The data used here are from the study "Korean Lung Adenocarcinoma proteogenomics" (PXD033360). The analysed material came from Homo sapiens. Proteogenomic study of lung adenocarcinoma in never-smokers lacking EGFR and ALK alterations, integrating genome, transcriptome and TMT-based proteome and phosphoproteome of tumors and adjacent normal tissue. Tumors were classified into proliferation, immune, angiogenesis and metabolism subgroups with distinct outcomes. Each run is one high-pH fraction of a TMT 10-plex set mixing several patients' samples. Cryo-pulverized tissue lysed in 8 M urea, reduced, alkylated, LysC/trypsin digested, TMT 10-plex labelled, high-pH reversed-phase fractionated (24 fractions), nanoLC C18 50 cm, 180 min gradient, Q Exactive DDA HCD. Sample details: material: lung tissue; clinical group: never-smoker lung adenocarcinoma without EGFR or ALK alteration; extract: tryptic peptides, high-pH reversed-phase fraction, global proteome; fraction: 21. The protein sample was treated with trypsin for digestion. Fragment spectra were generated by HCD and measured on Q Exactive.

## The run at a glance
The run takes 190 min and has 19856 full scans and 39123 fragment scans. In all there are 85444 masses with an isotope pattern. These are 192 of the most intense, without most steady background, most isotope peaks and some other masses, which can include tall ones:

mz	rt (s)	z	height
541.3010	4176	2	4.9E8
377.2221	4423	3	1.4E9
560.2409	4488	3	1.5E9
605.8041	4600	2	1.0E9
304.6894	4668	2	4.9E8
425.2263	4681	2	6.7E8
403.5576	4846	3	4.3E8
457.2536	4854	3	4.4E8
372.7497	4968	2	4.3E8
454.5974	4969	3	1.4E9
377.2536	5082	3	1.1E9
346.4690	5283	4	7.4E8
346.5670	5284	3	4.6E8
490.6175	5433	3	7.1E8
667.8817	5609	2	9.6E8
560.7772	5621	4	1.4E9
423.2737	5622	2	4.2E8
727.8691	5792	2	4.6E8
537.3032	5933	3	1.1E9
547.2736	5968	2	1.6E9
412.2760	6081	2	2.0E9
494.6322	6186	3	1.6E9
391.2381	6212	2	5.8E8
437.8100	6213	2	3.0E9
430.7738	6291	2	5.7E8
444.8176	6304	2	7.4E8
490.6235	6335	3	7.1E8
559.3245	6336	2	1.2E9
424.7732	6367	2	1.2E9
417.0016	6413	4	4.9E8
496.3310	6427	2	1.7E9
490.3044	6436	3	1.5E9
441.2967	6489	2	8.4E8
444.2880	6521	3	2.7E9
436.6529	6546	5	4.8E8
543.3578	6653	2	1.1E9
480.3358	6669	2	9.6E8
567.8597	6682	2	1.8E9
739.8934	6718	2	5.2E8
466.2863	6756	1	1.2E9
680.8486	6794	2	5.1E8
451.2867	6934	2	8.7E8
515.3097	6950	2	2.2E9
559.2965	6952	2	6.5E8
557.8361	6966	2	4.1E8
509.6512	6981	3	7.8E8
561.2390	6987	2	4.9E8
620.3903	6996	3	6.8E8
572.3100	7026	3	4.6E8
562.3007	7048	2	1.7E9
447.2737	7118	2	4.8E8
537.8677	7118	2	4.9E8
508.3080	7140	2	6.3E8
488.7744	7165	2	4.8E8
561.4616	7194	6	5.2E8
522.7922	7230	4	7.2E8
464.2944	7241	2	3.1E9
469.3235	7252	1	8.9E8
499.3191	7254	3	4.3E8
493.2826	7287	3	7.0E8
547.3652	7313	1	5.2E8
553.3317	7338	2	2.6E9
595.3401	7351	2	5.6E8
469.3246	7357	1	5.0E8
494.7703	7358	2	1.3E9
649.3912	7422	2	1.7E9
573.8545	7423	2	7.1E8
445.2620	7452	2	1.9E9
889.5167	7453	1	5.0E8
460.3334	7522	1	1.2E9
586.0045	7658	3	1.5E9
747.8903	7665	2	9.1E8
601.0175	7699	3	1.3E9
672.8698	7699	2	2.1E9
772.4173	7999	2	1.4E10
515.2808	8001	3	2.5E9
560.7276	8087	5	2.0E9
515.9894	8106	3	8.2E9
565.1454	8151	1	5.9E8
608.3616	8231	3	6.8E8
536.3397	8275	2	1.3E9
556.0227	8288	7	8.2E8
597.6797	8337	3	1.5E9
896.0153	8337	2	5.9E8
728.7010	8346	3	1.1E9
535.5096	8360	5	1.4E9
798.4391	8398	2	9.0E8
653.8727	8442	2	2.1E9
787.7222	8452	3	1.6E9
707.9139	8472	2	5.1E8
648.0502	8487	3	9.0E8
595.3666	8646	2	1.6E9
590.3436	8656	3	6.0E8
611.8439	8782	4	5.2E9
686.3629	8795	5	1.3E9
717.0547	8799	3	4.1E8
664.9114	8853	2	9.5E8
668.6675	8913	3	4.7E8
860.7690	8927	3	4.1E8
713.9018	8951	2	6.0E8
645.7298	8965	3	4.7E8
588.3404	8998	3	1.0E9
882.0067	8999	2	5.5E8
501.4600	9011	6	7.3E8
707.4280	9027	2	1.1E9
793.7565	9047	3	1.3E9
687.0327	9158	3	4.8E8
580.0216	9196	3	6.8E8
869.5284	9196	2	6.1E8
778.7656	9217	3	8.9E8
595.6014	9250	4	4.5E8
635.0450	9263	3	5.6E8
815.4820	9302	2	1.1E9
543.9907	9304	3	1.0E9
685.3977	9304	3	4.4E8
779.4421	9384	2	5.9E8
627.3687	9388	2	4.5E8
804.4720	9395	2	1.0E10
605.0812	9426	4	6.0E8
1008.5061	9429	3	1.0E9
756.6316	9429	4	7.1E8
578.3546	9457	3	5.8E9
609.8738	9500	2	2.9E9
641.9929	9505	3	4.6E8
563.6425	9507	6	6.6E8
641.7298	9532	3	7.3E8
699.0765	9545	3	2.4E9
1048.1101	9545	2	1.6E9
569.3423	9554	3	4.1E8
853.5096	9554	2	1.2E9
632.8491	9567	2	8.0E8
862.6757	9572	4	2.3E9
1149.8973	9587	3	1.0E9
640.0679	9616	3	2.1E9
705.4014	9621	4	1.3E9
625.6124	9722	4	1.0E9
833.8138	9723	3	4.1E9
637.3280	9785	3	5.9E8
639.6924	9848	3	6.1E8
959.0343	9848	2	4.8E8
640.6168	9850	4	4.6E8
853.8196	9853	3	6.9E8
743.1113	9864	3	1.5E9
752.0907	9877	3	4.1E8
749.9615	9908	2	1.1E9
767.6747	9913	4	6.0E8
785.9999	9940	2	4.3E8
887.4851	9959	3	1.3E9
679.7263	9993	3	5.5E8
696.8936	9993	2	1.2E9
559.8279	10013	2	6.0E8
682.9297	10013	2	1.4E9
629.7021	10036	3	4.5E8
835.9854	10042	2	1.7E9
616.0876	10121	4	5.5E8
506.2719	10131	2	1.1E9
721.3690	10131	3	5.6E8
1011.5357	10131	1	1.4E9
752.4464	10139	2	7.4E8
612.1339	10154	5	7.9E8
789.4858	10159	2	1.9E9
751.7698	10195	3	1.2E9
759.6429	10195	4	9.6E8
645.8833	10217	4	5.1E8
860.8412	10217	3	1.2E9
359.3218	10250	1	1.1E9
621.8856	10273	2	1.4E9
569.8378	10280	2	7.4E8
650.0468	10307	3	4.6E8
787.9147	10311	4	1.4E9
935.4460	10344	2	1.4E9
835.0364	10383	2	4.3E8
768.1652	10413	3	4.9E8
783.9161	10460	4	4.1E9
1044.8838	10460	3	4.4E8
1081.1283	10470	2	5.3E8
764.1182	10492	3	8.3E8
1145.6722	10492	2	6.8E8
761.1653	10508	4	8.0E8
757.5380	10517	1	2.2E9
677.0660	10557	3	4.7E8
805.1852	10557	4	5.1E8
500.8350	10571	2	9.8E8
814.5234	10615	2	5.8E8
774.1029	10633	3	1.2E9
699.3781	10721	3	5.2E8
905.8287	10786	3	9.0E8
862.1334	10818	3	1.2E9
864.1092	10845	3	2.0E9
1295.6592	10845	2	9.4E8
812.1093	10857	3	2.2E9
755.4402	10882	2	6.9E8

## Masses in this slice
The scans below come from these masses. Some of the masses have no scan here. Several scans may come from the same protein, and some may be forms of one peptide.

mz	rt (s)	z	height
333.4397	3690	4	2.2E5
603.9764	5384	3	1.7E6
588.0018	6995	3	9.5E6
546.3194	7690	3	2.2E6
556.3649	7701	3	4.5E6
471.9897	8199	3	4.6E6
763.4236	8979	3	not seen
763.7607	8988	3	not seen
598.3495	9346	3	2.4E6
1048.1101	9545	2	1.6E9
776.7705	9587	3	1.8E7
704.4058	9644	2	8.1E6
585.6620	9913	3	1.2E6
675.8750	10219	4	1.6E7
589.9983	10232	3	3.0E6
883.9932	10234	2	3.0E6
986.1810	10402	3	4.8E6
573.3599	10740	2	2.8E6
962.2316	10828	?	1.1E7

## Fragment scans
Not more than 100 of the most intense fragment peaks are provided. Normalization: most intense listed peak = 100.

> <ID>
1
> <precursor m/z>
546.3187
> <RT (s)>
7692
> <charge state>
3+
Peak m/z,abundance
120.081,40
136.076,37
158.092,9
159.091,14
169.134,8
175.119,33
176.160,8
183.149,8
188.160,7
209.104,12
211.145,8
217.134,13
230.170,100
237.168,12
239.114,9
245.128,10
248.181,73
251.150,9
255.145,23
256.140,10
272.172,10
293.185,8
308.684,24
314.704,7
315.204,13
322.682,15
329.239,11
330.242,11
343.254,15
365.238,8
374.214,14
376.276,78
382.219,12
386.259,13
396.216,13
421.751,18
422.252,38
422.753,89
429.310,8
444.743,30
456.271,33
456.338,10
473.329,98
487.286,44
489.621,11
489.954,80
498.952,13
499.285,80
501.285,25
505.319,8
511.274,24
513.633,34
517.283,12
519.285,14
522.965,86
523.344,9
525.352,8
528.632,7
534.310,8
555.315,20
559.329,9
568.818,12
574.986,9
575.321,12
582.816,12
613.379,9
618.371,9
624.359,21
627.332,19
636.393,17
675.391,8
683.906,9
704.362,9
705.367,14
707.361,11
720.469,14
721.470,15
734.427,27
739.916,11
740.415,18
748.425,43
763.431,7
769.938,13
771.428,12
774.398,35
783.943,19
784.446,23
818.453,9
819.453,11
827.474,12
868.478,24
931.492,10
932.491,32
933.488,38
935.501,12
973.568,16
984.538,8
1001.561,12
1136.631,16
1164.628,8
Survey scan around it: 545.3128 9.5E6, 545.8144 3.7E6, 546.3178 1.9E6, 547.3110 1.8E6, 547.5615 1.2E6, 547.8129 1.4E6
Ranking:
1. (+229.16)-EREFPLYPK(+229.16)	0.95
Source protein: UV radiation resistance-associated gene protein (UVRAG, Q9P2Y5)
What each peak is: y1 +K(+229.16) 376.28 | y2 +P 473.33 | y2++ 237.17 | y3 +Y 636.39 | b3++ +(+229.16)-ERE 322.68 | b4++ +F 396.22 | b5++ +P 444.74 | b6 +L 1001.56 | b6++ 501.29 | b7 +Y 1164.63 | b7++ 582.82 | b3-NH3 627.33 | b4-NH3 774.40 | b6-NH3 984.54 | a6 973.57 | a7 1136.63 | immonium F 120.08 | immonium Y 136.08 | cleaved tag 230.17

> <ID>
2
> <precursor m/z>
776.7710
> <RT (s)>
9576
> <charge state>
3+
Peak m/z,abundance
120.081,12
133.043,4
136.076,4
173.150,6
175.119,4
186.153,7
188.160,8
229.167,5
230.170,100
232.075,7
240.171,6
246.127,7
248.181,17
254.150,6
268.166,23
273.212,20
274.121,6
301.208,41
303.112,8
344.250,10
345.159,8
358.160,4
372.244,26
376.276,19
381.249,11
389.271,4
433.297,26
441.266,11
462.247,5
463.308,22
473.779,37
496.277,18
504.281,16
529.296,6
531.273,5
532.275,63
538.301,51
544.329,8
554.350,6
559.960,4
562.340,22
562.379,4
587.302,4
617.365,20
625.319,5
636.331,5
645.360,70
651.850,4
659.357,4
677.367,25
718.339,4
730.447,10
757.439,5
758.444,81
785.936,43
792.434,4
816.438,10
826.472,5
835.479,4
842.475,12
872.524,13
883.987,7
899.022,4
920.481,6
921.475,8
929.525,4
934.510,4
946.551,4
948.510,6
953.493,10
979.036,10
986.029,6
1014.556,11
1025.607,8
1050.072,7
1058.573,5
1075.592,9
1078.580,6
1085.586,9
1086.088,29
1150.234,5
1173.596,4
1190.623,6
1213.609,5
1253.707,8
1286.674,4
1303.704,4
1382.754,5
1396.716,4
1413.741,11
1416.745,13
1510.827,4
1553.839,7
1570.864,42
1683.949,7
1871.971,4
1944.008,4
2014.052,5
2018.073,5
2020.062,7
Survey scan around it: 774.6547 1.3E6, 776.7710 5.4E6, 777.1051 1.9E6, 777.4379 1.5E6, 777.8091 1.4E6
Ranking: none found

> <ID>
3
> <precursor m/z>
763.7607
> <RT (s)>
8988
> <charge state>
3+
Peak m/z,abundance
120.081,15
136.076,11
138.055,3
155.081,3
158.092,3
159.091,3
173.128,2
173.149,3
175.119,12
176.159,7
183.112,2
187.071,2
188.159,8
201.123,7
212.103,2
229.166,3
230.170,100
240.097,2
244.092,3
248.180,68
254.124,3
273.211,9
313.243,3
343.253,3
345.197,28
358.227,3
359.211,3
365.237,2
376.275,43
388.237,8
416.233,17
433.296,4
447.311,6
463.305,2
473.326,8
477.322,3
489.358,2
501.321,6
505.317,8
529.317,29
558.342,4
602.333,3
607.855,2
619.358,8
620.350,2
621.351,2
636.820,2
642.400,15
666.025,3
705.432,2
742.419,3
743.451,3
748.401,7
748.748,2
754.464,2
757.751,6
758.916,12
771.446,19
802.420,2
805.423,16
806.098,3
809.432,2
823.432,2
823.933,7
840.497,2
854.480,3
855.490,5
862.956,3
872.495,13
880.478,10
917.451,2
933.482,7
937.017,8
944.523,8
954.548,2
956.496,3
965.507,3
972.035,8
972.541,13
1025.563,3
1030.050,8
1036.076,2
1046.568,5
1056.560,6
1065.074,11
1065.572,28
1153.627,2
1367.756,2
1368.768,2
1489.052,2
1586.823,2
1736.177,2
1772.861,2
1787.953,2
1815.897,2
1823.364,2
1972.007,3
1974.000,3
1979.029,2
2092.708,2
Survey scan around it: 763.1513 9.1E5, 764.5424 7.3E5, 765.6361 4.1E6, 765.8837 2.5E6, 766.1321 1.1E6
Ranking:
1. (+229.16)-DALLETVNRLQGENEK(+229.16) selected as M+2	0.99
Source protein: GRIP and coiled-coil domain-containing protein 2 (GCC2, Q8IWJ2)
What each peak is: y1 +K(+229.16) 376.28 | y2 +E 505.32 | y3 +N 619.36 | y4 +E 748.40 | y5 +G 805.42 | y6 +Q 933.48 | y7 +L 1046.57 | y11++ 758.92 | y12++ +E 823.43 | y15++ +ALL 972.04 | b1 +(+229.16)-D 345.20 | b2 +A 416.23 | b3 +L 529.32 | b4 +L 642.40 | b5 +E 771.45 | b6 +T 872.50 | b9++ +VNR 621.35 | b15++ 956.50 | y3-NH3 602.33 | b6-H2O 854.48 | a2 388.24 | a3 501.32 | a5 743.45 | cleaved tag 230.17 | y12++ 13C 823.93 | b6-H2O 13C 855.49 | y15++ 13C 972.54

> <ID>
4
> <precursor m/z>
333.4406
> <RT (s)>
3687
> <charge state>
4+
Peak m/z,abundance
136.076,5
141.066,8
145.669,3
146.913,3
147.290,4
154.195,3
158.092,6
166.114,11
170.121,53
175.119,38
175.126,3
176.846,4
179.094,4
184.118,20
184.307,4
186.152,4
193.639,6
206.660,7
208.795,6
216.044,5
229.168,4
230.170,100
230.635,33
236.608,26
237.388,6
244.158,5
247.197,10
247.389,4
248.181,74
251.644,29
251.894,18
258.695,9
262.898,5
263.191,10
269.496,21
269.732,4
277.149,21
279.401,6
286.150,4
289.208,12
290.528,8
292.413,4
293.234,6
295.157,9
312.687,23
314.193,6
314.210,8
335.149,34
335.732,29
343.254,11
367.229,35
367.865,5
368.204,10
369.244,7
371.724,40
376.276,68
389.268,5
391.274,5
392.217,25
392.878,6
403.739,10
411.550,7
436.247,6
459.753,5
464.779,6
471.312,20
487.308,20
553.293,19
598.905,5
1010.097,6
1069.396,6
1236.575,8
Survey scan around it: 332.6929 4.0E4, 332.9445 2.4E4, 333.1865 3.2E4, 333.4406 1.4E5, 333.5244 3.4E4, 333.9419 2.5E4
Ranking:
1. (+229.16)-RLQDEERR	0.98
Source protein: Afadin (AFDN, P55196) (or a close relative)
What each peak is: y1 +R 175.12 | y2++ +R 166.11 | y3++ +E 230.64 | y4++ +E 295.16 | b1++ +(+229.16)-R 193.64 | b3++ +LQ 314.21 | b4++ +D 371.72 | b5++ +E 436.25 | y1-NH3 158.09 | y2-NH3 314.19 | y4-H2O++ 286.15 | cleaved tag 230.17

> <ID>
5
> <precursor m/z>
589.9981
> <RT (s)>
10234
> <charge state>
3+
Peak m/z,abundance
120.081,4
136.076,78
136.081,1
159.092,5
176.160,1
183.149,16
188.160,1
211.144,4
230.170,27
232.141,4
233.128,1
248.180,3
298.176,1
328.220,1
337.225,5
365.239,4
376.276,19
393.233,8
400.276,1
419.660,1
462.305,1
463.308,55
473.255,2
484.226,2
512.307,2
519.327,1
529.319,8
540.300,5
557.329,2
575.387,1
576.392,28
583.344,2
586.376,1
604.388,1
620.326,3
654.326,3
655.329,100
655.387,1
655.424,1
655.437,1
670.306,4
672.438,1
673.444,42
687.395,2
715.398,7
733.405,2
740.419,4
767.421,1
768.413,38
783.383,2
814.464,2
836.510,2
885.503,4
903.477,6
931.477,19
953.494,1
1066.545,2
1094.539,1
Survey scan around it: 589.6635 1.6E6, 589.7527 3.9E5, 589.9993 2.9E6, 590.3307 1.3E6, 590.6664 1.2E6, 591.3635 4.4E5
Ranking:
1. (+229.16)-YFDIYYPLSK(+229.16) selected as M+1	0.99
Source protein: Endoplasmic reticulum aminopeptidase 2 (ERAP2, Q6P179)
What each peak is: y1 +K(+229.16) 376.28 | y2 +S 463.31 | y3 +L 576.39 | y4 +P 673.44 | y4++ 337.23 | y5 +Y 836.51 | b1 +(+229.16)-Y 393.23 | b2 +F 540.30 | b3 +D 655.33 | b4 +I 768.41 | b5 +Y 931.48 | b6 +Y 1094.54 | y4-H2O 655.44 | y4-H2O++ 328.22 | a1 365.24 | a2 512.31 | a4 740.42 | a5 903.48 | a6 1066.55 | int PL-CO 183.15 | int PL 211.14 | int PLS 298.18 | immonium F 120.08 | immonium Y 136.08 | cleaved tag 230.17

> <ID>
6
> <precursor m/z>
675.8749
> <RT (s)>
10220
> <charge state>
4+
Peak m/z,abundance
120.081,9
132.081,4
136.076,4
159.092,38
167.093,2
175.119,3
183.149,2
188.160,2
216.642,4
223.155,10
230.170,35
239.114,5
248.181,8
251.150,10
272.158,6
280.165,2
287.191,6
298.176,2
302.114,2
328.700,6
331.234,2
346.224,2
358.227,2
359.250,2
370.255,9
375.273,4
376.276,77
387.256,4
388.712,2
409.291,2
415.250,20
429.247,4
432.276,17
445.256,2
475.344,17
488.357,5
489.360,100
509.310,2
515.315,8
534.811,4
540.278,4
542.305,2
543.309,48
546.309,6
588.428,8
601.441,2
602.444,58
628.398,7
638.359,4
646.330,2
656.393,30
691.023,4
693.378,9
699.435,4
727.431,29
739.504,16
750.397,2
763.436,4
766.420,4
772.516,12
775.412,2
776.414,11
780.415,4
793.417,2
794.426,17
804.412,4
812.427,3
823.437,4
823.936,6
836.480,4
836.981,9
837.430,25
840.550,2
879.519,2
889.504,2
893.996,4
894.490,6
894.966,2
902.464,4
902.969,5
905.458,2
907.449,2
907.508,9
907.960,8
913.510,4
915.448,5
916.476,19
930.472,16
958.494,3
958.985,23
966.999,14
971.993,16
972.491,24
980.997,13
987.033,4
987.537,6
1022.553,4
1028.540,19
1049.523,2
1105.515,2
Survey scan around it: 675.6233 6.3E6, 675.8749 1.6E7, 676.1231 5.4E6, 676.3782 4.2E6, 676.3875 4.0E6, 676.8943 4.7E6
Ranking:
1. (+229.16)-GQQLAWDFVRENWTHLLK(+229.16) selected as M+1	0.99
Source protein: Endoplasmic reticulum aminopeptidase 2 (ERAP2, Q6P179)
What each peak is: y1 +K(+229.16) 376.28 | y2 +L 489.36 | y3 +L 602.44 | y4 +H 739.50 | y4++ 370.26 | y5 +T 840.55 | y11++ 836.48 | y12++ +D 894.00 | y13++ +W 987.03 | y14++ +A 1022.55 | b1 +(+229.16)-G 287.19 | b2 +Q 415.25 | b3 +Q 543.31 | b4 +L 656.39 | b5 +A 727.43 | b6 +W 913.51 | b7 +D 1028.54 | b11++ 780.42 | b12++ +N 837.43 | b13++ +W 930.47 | b14++ +T 981.00 | b15++ +H 1049.52 | b17+++ +LL 775.41 | y1-NH3 359.25 | b14-H2O++ 971.99 | b14-NH3++ 972.49 | a2 387.26 | a3 515.32 | a4 628.40 | a5 699.44 | int HL-CO 223.16 | int TH 239.11 | int HL 251.15 | int WD 302.11 | immonium F 120.08 | immonium W 159.09 | cleaved tag 230.17 | y11++ 13C 836.98 | y12++ 13C 894.49 | y13++ 13C 987.54

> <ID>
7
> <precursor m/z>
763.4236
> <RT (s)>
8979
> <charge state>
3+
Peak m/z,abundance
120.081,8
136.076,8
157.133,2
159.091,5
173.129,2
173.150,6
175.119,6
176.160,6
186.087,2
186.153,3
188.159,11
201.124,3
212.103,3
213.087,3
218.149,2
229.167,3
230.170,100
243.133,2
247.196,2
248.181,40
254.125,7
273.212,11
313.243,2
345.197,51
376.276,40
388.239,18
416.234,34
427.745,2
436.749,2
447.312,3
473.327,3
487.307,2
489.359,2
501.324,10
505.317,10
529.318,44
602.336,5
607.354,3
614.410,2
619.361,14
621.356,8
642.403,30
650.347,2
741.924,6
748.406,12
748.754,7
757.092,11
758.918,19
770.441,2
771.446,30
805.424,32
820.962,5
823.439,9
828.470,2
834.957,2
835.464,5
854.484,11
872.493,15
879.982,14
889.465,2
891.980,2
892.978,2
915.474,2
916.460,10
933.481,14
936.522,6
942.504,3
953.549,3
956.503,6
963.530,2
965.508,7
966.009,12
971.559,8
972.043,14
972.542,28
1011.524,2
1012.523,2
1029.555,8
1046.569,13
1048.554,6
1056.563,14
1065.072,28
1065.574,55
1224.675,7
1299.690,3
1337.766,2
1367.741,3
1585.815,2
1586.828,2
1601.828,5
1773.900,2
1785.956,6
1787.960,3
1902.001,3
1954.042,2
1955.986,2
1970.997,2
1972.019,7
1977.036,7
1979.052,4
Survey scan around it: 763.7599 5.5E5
Ranking:
1. (+229.16)-DALLETVNRLQGENEK(+229.16) selected as M+1	0.99
Source protein: GRIP and coiled-coil domain-containing protein 2 (GCC2, Q8IWJ2)
What each peak is: y1 +K(+229.16) 376.28 | y2 +E 505.32 | y3 +N 619.36 | y4 +E 748.41 | y5 +G 805.42 | y6 +Q 933.48 | y7 +L 1046.57 | y11++ 758.92 | y12++ +E 823.44 | y13++ +L 879.98 | y14++ +L 936.52 | y15++ +A 972.04 | b1 +(+229.16)-D 345.20 | b2 +A 416.23 | b3 +L 529.32 | b4 +L 642.40 | b5 +E 771.45 | b6 +T 872.49 | b7 +V 971.56 | b9++ +NR 621.36 | b11++ +LQ 741.92 | b12++ +G 770.44 | b13++ +E 834.96 | b14++ +N 891.98 | b15++ +E 956.50 | y2-H2O 487.31 | y3-NH3 602.34 | y6-H2O 915.47 | y6-NH3 916.46 | y9-NH3 1299.69 | y9-NH3++ 650.35 | y15-NH3++ 963.53 | b6-H2O 854.48 | b7-H2O 953.55 | b9-NH3 1224.68 | b10-NH3 1337.77 | a2 388.24 | a3 501.32 | a4 614.41 | prec-H2O+++ 757.09 | int TV-CO 173.13 | int QG 186.09 | int TV 201.12 | int LE 243.13 | cleaved tag 230.17 | b13++ 13C 835.46 | y15++ 13C 972.54

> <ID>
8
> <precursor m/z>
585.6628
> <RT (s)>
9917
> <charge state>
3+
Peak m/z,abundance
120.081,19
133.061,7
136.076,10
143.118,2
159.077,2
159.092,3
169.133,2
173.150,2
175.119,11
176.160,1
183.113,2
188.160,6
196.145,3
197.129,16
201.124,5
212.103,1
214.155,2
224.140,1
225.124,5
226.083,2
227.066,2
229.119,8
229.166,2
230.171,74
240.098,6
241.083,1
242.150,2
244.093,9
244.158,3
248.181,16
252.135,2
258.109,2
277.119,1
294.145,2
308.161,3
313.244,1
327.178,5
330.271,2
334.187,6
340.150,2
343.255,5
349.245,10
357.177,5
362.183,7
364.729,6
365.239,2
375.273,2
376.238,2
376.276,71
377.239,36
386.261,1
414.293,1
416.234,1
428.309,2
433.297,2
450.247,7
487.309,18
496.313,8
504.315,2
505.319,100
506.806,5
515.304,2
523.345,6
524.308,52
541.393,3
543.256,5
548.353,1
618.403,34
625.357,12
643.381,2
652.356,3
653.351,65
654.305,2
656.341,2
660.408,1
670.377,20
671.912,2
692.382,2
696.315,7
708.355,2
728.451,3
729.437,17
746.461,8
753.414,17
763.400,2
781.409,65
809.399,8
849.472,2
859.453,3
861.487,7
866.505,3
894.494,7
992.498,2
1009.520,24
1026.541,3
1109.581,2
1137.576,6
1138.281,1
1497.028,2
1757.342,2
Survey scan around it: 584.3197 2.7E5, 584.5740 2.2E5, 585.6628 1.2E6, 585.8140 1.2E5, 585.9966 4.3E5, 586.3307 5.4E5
Ranking:
1. (+229.16)-FFEQLDQIEK(+229.16)	0.99
Source protein: Transcription initiation factor TFIID subunit 4 (TAF4, O00268)
What each peak is: y1 +K(+229.16) 376.28 | y2 +E 505.32 | y3 +I 618.40 | y4 +Q 746.46 | y5 +D 861.49 | b1 +(+229.16)-F 377.24 | b2 +F 524.31 | b3 +E 653.35 | b4 +Q 781.41 | b5 +L 894.49 | b6 +D 1009.52 | b7 +Q 1137.58 | y2-H2O 487.31 | y2-H2O++ 244.16 | y4-H2O 728.45 | y4-NH3 729.44 | y4-H2O++ 364.73 | b4-H2O 763.40 | b6-NH3 992.50 | a1 349.25 | a2 496.31 | a3 625.36 | a4 753.41 | a7 1109.58 | int LD-CO 201.12 | int QL-CO 214.16 | int LD 229.12 | int EQ-H2O 240.10 | int QL 242.15 | int DQ 244.09 | int EQ 258.11 | int FE 277.12 | int QLD 357.18 | immonium F 120.08 | cleaved tag 230.17

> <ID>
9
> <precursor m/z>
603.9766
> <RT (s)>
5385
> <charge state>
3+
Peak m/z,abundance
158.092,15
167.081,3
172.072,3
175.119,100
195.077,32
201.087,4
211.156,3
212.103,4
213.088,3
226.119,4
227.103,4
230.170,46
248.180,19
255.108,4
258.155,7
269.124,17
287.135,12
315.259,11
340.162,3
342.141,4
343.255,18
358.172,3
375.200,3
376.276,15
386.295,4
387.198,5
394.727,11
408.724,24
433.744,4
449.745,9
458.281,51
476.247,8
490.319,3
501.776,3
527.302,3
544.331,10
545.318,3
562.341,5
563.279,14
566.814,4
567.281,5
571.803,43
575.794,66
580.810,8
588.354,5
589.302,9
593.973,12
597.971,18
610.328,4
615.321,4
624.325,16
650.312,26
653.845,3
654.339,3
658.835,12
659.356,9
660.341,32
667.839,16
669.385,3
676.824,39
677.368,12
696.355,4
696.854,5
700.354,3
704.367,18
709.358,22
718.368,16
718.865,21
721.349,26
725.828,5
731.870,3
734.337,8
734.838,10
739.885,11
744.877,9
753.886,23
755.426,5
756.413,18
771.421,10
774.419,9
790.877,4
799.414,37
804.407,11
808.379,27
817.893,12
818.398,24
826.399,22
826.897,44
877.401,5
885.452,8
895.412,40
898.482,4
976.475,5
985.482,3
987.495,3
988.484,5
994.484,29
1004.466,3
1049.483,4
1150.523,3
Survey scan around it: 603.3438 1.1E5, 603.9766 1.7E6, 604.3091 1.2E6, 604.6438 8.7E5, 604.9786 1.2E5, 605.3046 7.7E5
Ranking:
1. (+229.16)-LDSDRVSSASSTAER	0.99
Source protein: Afadin (AFDN, P55196)
What each peak is: y1 +R 175.12 | y3 +AE 375.20 | y4 +T 476.25 | y5 +S 563.28 | y6 +S 650.31 | y7 +A 721.35 | y8 +S 808.38 | y9 +S 895.41 | y10 +V 994.48 | y11++ +R 575.79 | y13++ +SD 676.82 | y14++ +D 734.34 | b1 +(+229.16)-L 343.26 | b2 +D 458.28 | b3 +S 545.32 | b4 +D 660.34 | b5++ +R 408.72 | b7++ +VS 501.78 | b9++ +SA 580.81 | b10++ +S 624.33 | b11++ +S 667.84 | b12++ +T 718.37 | b13++ +A 753.89 | b14++ +E 818.40 | y1-NH3 158.09 | y2-NH3 287.14 | y3-NH3 358.17 | y9-H2O 877.40 | y10-H2O 976.48 | y11-NH3++ 567.28 | y14-NH3++ 725.83 | b3-H2O 527.30 | b5-NH3 799.41 | b6-NH3 898.48 | b6-NH3++ 449.75 | b9-H2O++ 571.80 | b10-H2O++ 615.32 | b11-H2O++ 658.84 | b12-H2O++ 709.36 | b13-H2O++ 744.88 | a1 315.26 | prec-H2O+++ 597.97 | int AE 201.09 | cleaved tag 230.17 | b12++ 13C 718.87 | y14++ 13C 734.84

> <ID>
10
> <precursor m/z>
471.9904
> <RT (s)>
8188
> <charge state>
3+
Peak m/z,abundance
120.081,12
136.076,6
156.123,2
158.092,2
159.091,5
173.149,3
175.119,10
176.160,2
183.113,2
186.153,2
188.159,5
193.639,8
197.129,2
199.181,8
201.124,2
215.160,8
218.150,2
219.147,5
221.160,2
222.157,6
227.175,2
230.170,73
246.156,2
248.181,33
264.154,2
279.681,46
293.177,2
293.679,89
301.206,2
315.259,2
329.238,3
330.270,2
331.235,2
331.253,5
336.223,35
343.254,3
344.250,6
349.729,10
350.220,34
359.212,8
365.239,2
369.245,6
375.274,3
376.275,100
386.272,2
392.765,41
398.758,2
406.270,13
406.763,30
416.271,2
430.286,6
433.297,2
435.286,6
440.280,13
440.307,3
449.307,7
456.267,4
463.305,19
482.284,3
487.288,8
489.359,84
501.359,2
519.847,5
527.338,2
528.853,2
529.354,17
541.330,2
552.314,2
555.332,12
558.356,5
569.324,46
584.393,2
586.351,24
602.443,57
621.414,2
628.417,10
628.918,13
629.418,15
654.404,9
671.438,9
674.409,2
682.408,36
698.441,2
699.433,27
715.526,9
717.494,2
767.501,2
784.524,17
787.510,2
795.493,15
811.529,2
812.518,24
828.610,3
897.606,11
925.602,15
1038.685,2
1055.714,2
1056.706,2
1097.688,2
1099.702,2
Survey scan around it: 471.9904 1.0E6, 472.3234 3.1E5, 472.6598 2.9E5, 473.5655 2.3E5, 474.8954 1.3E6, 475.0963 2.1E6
Ranking:
1. (+229.16)-RAELILLK(+229.16)	0.99
Source protein: GRIP and coiled-coil domain-containing protein 2 (GCC2, Q8IWJ2)
What each peak is: y1 +K(+229.16) 376.28 | y2 +L 489.36 | y3 +L 602.44 | y4 +I 715.53 | y5 +L 828.61 | b1 +(+229.16)-R 386.27 | b1++ 193.64 | b3 +AE 586.35 | b3++ 293.68 | b4 +L 699.43 | b4++ 350.22 | b5 +I 812.52 | b5++ 406.76 | b6 +L 925.60 | b6++ 463.31 | b7 +L 1038.69 | b7++ 519.85 | b2-NH3 440.28 | b3-NH3 569.32 | b4-NH3 682.41 | b5-NH3 795.49 | a3 558.36 | a4 671.44 | a5 784.52 | a6 897.61 | int LI-CO 199.18 | int LI 227.18 | cleaved tag 230.17

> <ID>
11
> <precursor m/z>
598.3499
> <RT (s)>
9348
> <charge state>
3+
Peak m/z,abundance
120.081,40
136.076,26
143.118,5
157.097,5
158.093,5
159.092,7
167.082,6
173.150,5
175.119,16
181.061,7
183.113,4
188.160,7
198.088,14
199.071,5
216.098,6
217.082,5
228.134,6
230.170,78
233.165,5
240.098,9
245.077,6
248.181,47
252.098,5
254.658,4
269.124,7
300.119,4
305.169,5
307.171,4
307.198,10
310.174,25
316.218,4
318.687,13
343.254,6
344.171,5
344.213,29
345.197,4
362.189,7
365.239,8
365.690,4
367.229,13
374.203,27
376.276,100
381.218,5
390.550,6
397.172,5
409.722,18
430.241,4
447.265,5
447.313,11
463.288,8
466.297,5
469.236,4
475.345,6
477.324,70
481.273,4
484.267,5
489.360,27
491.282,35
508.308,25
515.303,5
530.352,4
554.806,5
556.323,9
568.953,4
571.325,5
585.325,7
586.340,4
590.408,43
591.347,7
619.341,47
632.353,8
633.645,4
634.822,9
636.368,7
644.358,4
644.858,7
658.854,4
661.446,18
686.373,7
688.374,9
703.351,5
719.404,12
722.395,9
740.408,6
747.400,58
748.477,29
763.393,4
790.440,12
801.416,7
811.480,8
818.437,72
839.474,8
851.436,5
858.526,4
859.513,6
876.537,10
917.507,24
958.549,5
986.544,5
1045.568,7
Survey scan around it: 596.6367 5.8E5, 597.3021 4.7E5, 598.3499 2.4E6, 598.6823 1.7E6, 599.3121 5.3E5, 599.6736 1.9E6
Ranking:
1. (+229.16)-NFQQAVQSALTK(+229.16)	0.99
Source protein: Apoptosis-stimulating of p53 protein 2 (TP53BP2, Q13625)
What each peak is: y1 +K(+229.16) 376.28 | y2 +T 477.32 | y3 +L 590.41 | y4 +A 661.45 | y5 +S 748.48 | y6 +Q 876.54 | b1 +(+229.16)-N 344.21 | b2 +F 491.28 | b3 +Q 619.34 | b4 +Q 747.40 | b5 +A 818.44 | b6 +V 917.51 | b7 +Q 1045.57 | y6-H2O 858.53 | y6-NH3 859.51 | b5-NH3 801.42 | a1 316.22 | a2 463.29 | a3 591.35 | a4 719.40 | a5 790.44 | int QS-H2O 198.09 | int QS 216.10 | int VQ 228.13 | immonium F 120.08 | cleaved tag 230.17

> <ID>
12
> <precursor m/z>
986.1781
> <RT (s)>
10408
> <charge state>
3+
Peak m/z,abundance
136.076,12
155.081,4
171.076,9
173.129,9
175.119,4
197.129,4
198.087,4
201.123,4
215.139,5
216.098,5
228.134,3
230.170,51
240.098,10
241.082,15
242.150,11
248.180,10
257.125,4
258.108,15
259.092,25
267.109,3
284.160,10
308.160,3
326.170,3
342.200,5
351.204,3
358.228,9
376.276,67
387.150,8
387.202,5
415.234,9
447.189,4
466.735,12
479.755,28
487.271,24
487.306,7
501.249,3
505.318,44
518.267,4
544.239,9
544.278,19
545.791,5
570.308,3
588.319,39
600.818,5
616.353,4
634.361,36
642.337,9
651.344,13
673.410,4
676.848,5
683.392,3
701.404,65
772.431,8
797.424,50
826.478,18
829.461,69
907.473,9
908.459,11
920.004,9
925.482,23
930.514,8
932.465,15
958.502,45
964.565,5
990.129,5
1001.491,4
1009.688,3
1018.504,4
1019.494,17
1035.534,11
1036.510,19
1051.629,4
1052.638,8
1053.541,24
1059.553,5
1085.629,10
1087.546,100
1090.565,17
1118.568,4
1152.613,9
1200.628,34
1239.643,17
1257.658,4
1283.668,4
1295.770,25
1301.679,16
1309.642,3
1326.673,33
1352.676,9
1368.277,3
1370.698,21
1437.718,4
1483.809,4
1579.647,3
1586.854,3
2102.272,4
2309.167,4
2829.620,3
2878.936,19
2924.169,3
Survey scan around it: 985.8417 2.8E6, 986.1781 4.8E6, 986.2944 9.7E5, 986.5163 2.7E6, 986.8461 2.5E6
Ranking:
1. (+229.16)-QETLQEEITSLQSSVQQYEEK(+229.16) selected as M+1	0.99
Source protein: GRIP and coiled-coil domain-containing protein 2 (GCC2, Q8IWJ2)
What each peak is: y1 +K(+229.16) 376.28 | y2 +E 505.32 | y3 +E 634.36 | y4 +Y 797.42 | y5 +Q 925.48 | y6 +Q 1053.54 | y7 +V 1152.61 | y8 +S 1239.64 | y9 +S 1326.67 | b1 +(+229.16)-Q 358.23 | b2 +E 487.27 | b3 +T 588.32 | b4 +L 701.40 | b5 +Q 829.46 | b6 +E 958.50 | b7 +E 1087.55 | b8 +I 1200.63 | b9 +T 1301.68 | y2-H2O 487.31 | y3-H2O 616.35 | y5-H2O 907.47 | y5-NH3 908.46 | y6-H2O 1035.53 | y6-NH3 1036.51 | y6-H2O++ 518.27 | y9-NH3 1309.64 | y10-NH3 1437.72 | b3-H2O 570.31 | b4-H2O 683.39 | b9-H2O 1283.67 | b10-H2O 1370.70 | a4 673.41 | a6 930.51 | a7 1059.55 | int SL-CO 173.13 | int TL-H2O 197.13 | int QS-H2O 198.09 | int SL 201.12 | int TL 215.14 | int QS 216.10 | int VQ 228.13 | int QE-H2O 240.10 | int EE-H2O 241.08 | int LQ 242.15 | int QQ 257.13 | int QE 258.11 | int EE 259.09 | int QEE 387.15 | immonium Y 136.08 | cleaved tag 230.17

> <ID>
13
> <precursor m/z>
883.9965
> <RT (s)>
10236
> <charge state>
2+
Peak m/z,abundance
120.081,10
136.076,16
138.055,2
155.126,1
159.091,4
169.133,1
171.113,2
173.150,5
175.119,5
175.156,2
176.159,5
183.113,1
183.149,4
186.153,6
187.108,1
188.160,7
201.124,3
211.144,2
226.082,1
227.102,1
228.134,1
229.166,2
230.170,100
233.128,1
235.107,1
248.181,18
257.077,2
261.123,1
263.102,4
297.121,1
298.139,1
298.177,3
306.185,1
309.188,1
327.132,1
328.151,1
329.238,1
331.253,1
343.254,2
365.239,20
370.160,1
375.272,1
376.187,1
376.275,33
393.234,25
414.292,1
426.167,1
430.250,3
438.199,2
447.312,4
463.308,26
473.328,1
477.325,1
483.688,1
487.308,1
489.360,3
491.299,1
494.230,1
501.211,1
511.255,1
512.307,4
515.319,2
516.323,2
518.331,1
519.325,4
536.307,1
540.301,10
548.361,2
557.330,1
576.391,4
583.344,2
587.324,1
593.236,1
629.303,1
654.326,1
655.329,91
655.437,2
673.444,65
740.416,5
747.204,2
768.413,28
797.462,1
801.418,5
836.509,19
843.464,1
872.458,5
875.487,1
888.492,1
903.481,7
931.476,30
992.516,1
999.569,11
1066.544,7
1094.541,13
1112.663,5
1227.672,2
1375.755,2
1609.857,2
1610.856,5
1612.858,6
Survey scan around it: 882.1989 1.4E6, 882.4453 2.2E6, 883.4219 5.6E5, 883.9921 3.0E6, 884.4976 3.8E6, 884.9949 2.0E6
Ranking:
1. (+229.16)-YFDIYYPLSK(+229.16)	0.90
Source protein: Endoplasmic reticulum aminopeptidase 2 (ERAP2, Q6P179)
What each peak is: y1 +K(+229.16) 376.28 | y2 +S 463.31 | y3 +L 576.39 | y4 +P 673.44 | y5 +Y 836.51 | y6 +Y 999.57 | y7 +I 1112.66 | y8 +D 1227.67 | b1 +(+229.16)-Y 393.23 | b2 +F 540.30 | b3 +D 655.33 | b4 +I 768.41 | b5 +Y 931.48 | b6 +Y 1094.54 | y4-H2O 655.44 | a1 365.24 | a2 512.31 | a4 740.42 | a5 903.48 | a6 1066.54 | prec-NH3++ 875.49 | int LS-H2O 183.11 | int PL-CO 183.15 | int LS 201.12 | int PL 211.14 | int YP-CO 233.13 | int FD-CO 235.11 | int YP 261.12 | int FD 263.10 | int PLS 298.18 | int YY 327.13 | int FDI 376.19 | immonium F 120.08 | immonium Y 136.08 | cleaved tag 230.17

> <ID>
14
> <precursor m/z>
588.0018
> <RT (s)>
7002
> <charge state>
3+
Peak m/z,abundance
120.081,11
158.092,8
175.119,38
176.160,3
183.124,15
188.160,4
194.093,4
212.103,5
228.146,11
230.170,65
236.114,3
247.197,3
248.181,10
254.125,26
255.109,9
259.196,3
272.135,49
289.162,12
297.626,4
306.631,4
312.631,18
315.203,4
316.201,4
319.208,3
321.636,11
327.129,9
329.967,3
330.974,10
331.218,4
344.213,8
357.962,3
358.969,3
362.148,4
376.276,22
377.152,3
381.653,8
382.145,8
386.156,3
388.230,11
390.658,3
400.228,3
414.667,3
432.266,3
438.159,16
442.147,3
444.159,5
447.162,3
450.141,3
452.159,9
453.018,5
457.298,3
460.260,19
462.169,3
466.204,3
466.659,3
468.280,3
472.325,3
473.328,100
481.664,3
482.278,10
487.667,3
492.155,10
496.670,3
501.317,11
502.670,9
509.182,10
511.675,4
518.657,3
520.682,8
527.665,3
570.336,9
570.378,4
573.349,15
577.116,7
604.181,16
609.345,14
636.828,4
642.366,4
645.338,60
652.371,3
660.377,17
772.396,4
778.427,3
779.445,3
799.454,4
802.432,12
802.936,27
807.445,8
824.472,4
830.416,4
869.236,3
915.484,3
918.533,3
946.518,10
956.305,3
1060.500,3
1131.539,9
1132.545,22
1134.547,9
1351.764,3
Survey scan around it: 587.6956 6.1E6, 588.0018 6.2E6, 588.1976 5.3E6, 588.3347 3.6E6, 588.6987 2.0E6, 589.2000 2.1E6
Ranking:
1. (+229.16)-TEISFRPNDPK(+229.16)	0.99
Source protein: Sodium/potassium-transporting ATPase subunit beta-1 (ATP1B1, P05026)
What each peak is: y1 +K(+229.16) 376.28 | y2 +P 473.33 | y5 +PND 799.45 | y5++ 400.23 | b1 +(+229.16)-T 331.22 | b2 +E 460.26 | b3 +I 573.35 | b4 +S 660.38 | b5 +F 807.45 | b6++ +R 482.28 | b9++ +PND 645.34 | b4-H2O 642.37 | b6-NH3 946.52 | b9-NH3++ 636.83 | a2 432.27 | a5 779.45 | int PND 327.13 | immonium F 120.08 | cleaved tag 230.17

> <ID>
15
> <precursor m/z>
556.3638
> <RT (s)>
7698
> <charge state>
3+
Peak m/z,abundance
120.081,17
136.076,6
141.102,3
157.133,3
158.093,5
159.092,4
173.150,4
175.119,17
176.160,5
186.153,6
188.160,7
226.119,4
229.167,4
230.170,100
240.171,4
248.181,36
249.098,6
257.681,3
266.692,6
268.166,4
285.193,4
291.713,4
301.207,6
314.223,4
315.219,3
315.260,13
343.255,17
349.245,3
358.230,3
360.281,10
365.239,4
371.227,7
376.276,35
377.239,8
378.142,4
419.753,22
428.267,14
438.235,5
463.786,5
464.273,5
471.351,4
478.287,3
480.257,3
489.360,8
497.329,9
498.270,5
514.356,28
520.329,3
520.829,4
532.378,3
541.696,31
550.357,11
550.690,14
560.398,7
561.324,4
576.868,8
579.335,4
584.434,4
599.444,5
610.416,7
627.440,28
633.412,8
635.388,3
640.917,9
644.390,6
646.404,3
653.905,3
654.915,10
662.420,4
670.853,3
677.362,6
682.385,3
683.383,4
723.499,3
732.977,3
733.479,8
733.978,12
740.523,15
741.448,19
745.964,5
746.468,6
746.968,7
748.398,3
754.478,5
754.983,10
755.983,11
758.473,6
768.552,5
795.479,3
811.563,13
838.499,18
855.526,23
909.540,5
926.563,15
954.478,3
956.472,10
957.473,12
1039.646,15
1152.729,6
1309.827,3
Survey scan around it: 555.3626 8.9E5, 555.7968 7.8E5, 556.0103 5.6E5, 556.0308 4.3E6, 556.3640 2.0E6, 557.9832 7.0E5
Ranking:
1. (+229.16)-ALGREVALLHK(+229.16) selected as M+2	0.90
Source protein: UV radiation resistance-associated gene protein (UVRAG, Q9P2Y5)
What each peak is: y1 +K(+229.16) 376.28 | b1 +(+229.16)-A 301.21 | b6 855.53 | b6++ 428.27 | b7 +A 926.56 | b7++ 463.79 | b8 +L 1039.65 | b8++ 520.33 | b9 +L 1152.73 | b9++ 576.87 | b6-NH3 838.50 | b6-NH3++ 419.75 | b7-NH3 909.54 | cleaved tag 230.17 | b8++ 13C 520.83

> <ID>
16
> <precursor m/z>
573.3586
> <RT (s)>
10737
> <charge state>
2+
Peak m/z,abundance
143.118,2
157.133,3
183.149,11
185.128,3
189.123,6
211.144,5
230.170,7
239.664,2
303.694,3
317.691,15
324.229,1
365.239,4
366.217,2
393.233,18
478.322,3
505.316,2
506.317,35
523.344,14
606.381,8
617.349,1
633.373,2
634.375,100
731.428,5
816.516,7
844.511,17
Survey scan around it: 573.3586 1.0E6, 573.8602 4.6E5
Ranking:
1. (+229.16)-YLQPLLAV	0.99
Source protein: Sodium/potassium-transporting ATPase subunit beta-1 (ATP1B1, P05026)
What each peak is: y2 +AV 189.12 | b1 +(+229.16)-Y 393.23 | b2 +L 506.32 | b3 +Q 634.38 | b4 +P 731.43 | b5 +L 844.51 | b3-NH3 617.35 | a1 365.24 | a2 478.32 | a3 606.38 | a5 816.52 | int LA-CO 157.13 | int PL-CO 183.15 | int LA 185.13 | int PL 211.14 | int PLL 324.23 | cleaved tag 230.17

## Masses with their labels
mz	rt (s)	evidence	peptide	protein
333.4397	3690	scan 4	(+229.16)-RLQDEERR	AFDN (or a close relative)
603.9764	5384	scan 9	(+229.16)-LDSDRVSSASSTAER	AFDN
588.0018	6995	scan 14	(+229.16)-TEISFRPNDPK(+229.16)	ATP1B1
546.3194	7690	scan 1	(+229.16)-EREFPLYPK(+229.16)	UVRAG
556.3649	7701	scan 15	(+229.16)-ALGREVALLHK(+229.16) selected as M+2	UVRAG
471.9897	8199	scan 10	(+229.16)-RAELILLK(+229.16)	GCC2
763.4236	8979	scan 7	(+229.16)-DALLETVNRLQGENEK(+229.16) selected as M+1	GCC2
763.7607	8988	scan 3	(+229.16)-DALLETVNRLQGENEK(+229.16) selected as M+2	GCC2
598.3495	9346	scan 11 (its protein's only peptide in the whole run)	(+229.16)-NFQQAVQSALTK(+229.16)	TP53BP2 (rests on one peptide)
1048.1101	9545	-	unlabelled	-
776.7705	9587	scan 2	unlabelled	-
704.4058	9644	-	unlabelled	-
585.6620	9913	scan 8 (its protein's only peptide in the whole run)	(+229.16)-FFEQLDQIEK(+229.16)	TAF4 (rests on one peptide)
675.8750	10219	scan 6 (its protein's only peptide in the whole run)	(+229.16)-GQQLAWDFVRENWTHLLK(+229.16) selected as M+1	ERAP2 (rests on one peptide)
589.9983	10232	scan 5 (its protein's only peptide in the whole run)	(+229.16)-YFDIYYPLSK(+229.16) selected as M+1	ERAP2 (rests on one peptide)
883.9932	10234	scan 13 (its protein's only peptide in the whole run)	(+229.16)-YFDIYYPLSK(+229.16)	ERAP2 (rests on one peptide)
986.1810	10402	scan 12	(+229.16)-QETLQEEITSLQSSVQQYEEK(+229.16) selected as M+1	GCC2
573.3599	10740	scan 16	(+229.16)-YLQPLLAV	ATP1B1
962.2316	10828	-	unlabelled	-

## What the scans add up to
- Scans 1 and 15: 2 peptides of UV radiation resistance-associated gene protein (UVRAG, Q9P2Y5). These scans cover residues 257-267 and 407-415 of its 699 residues.
- Scans 3, 7, 10 and 12: 3 peptides of GRIP and coiled-coil domain-containing protein 2 (GCC2, Q8IWJ2). These scans cover residues 531-546, 922-929 and 1197-1217 of its 1684 residues.
- Scans 4 and 9: 2 peptides of Afadin (AFDN, P55196). These scans cover residues 555-569 and 1604-1611 of its 1824 residues. 1 of the peptides could also come from a close relative.
- Scans 5, 6 and 13: 2 peptides of Endoplasmic reticulum aminopeptidase 2 (ERAP2, Q6P179). These scans cover residues 313-322 and 868-885 of its 960 residues.
- Scans 14 and 16: 2 peptides of Sodium/potassium-transporting ATPase subunit beta-1 (ATP1B1, P05026). These scans cover residues 86-96 and 254-261 of its 303 residues.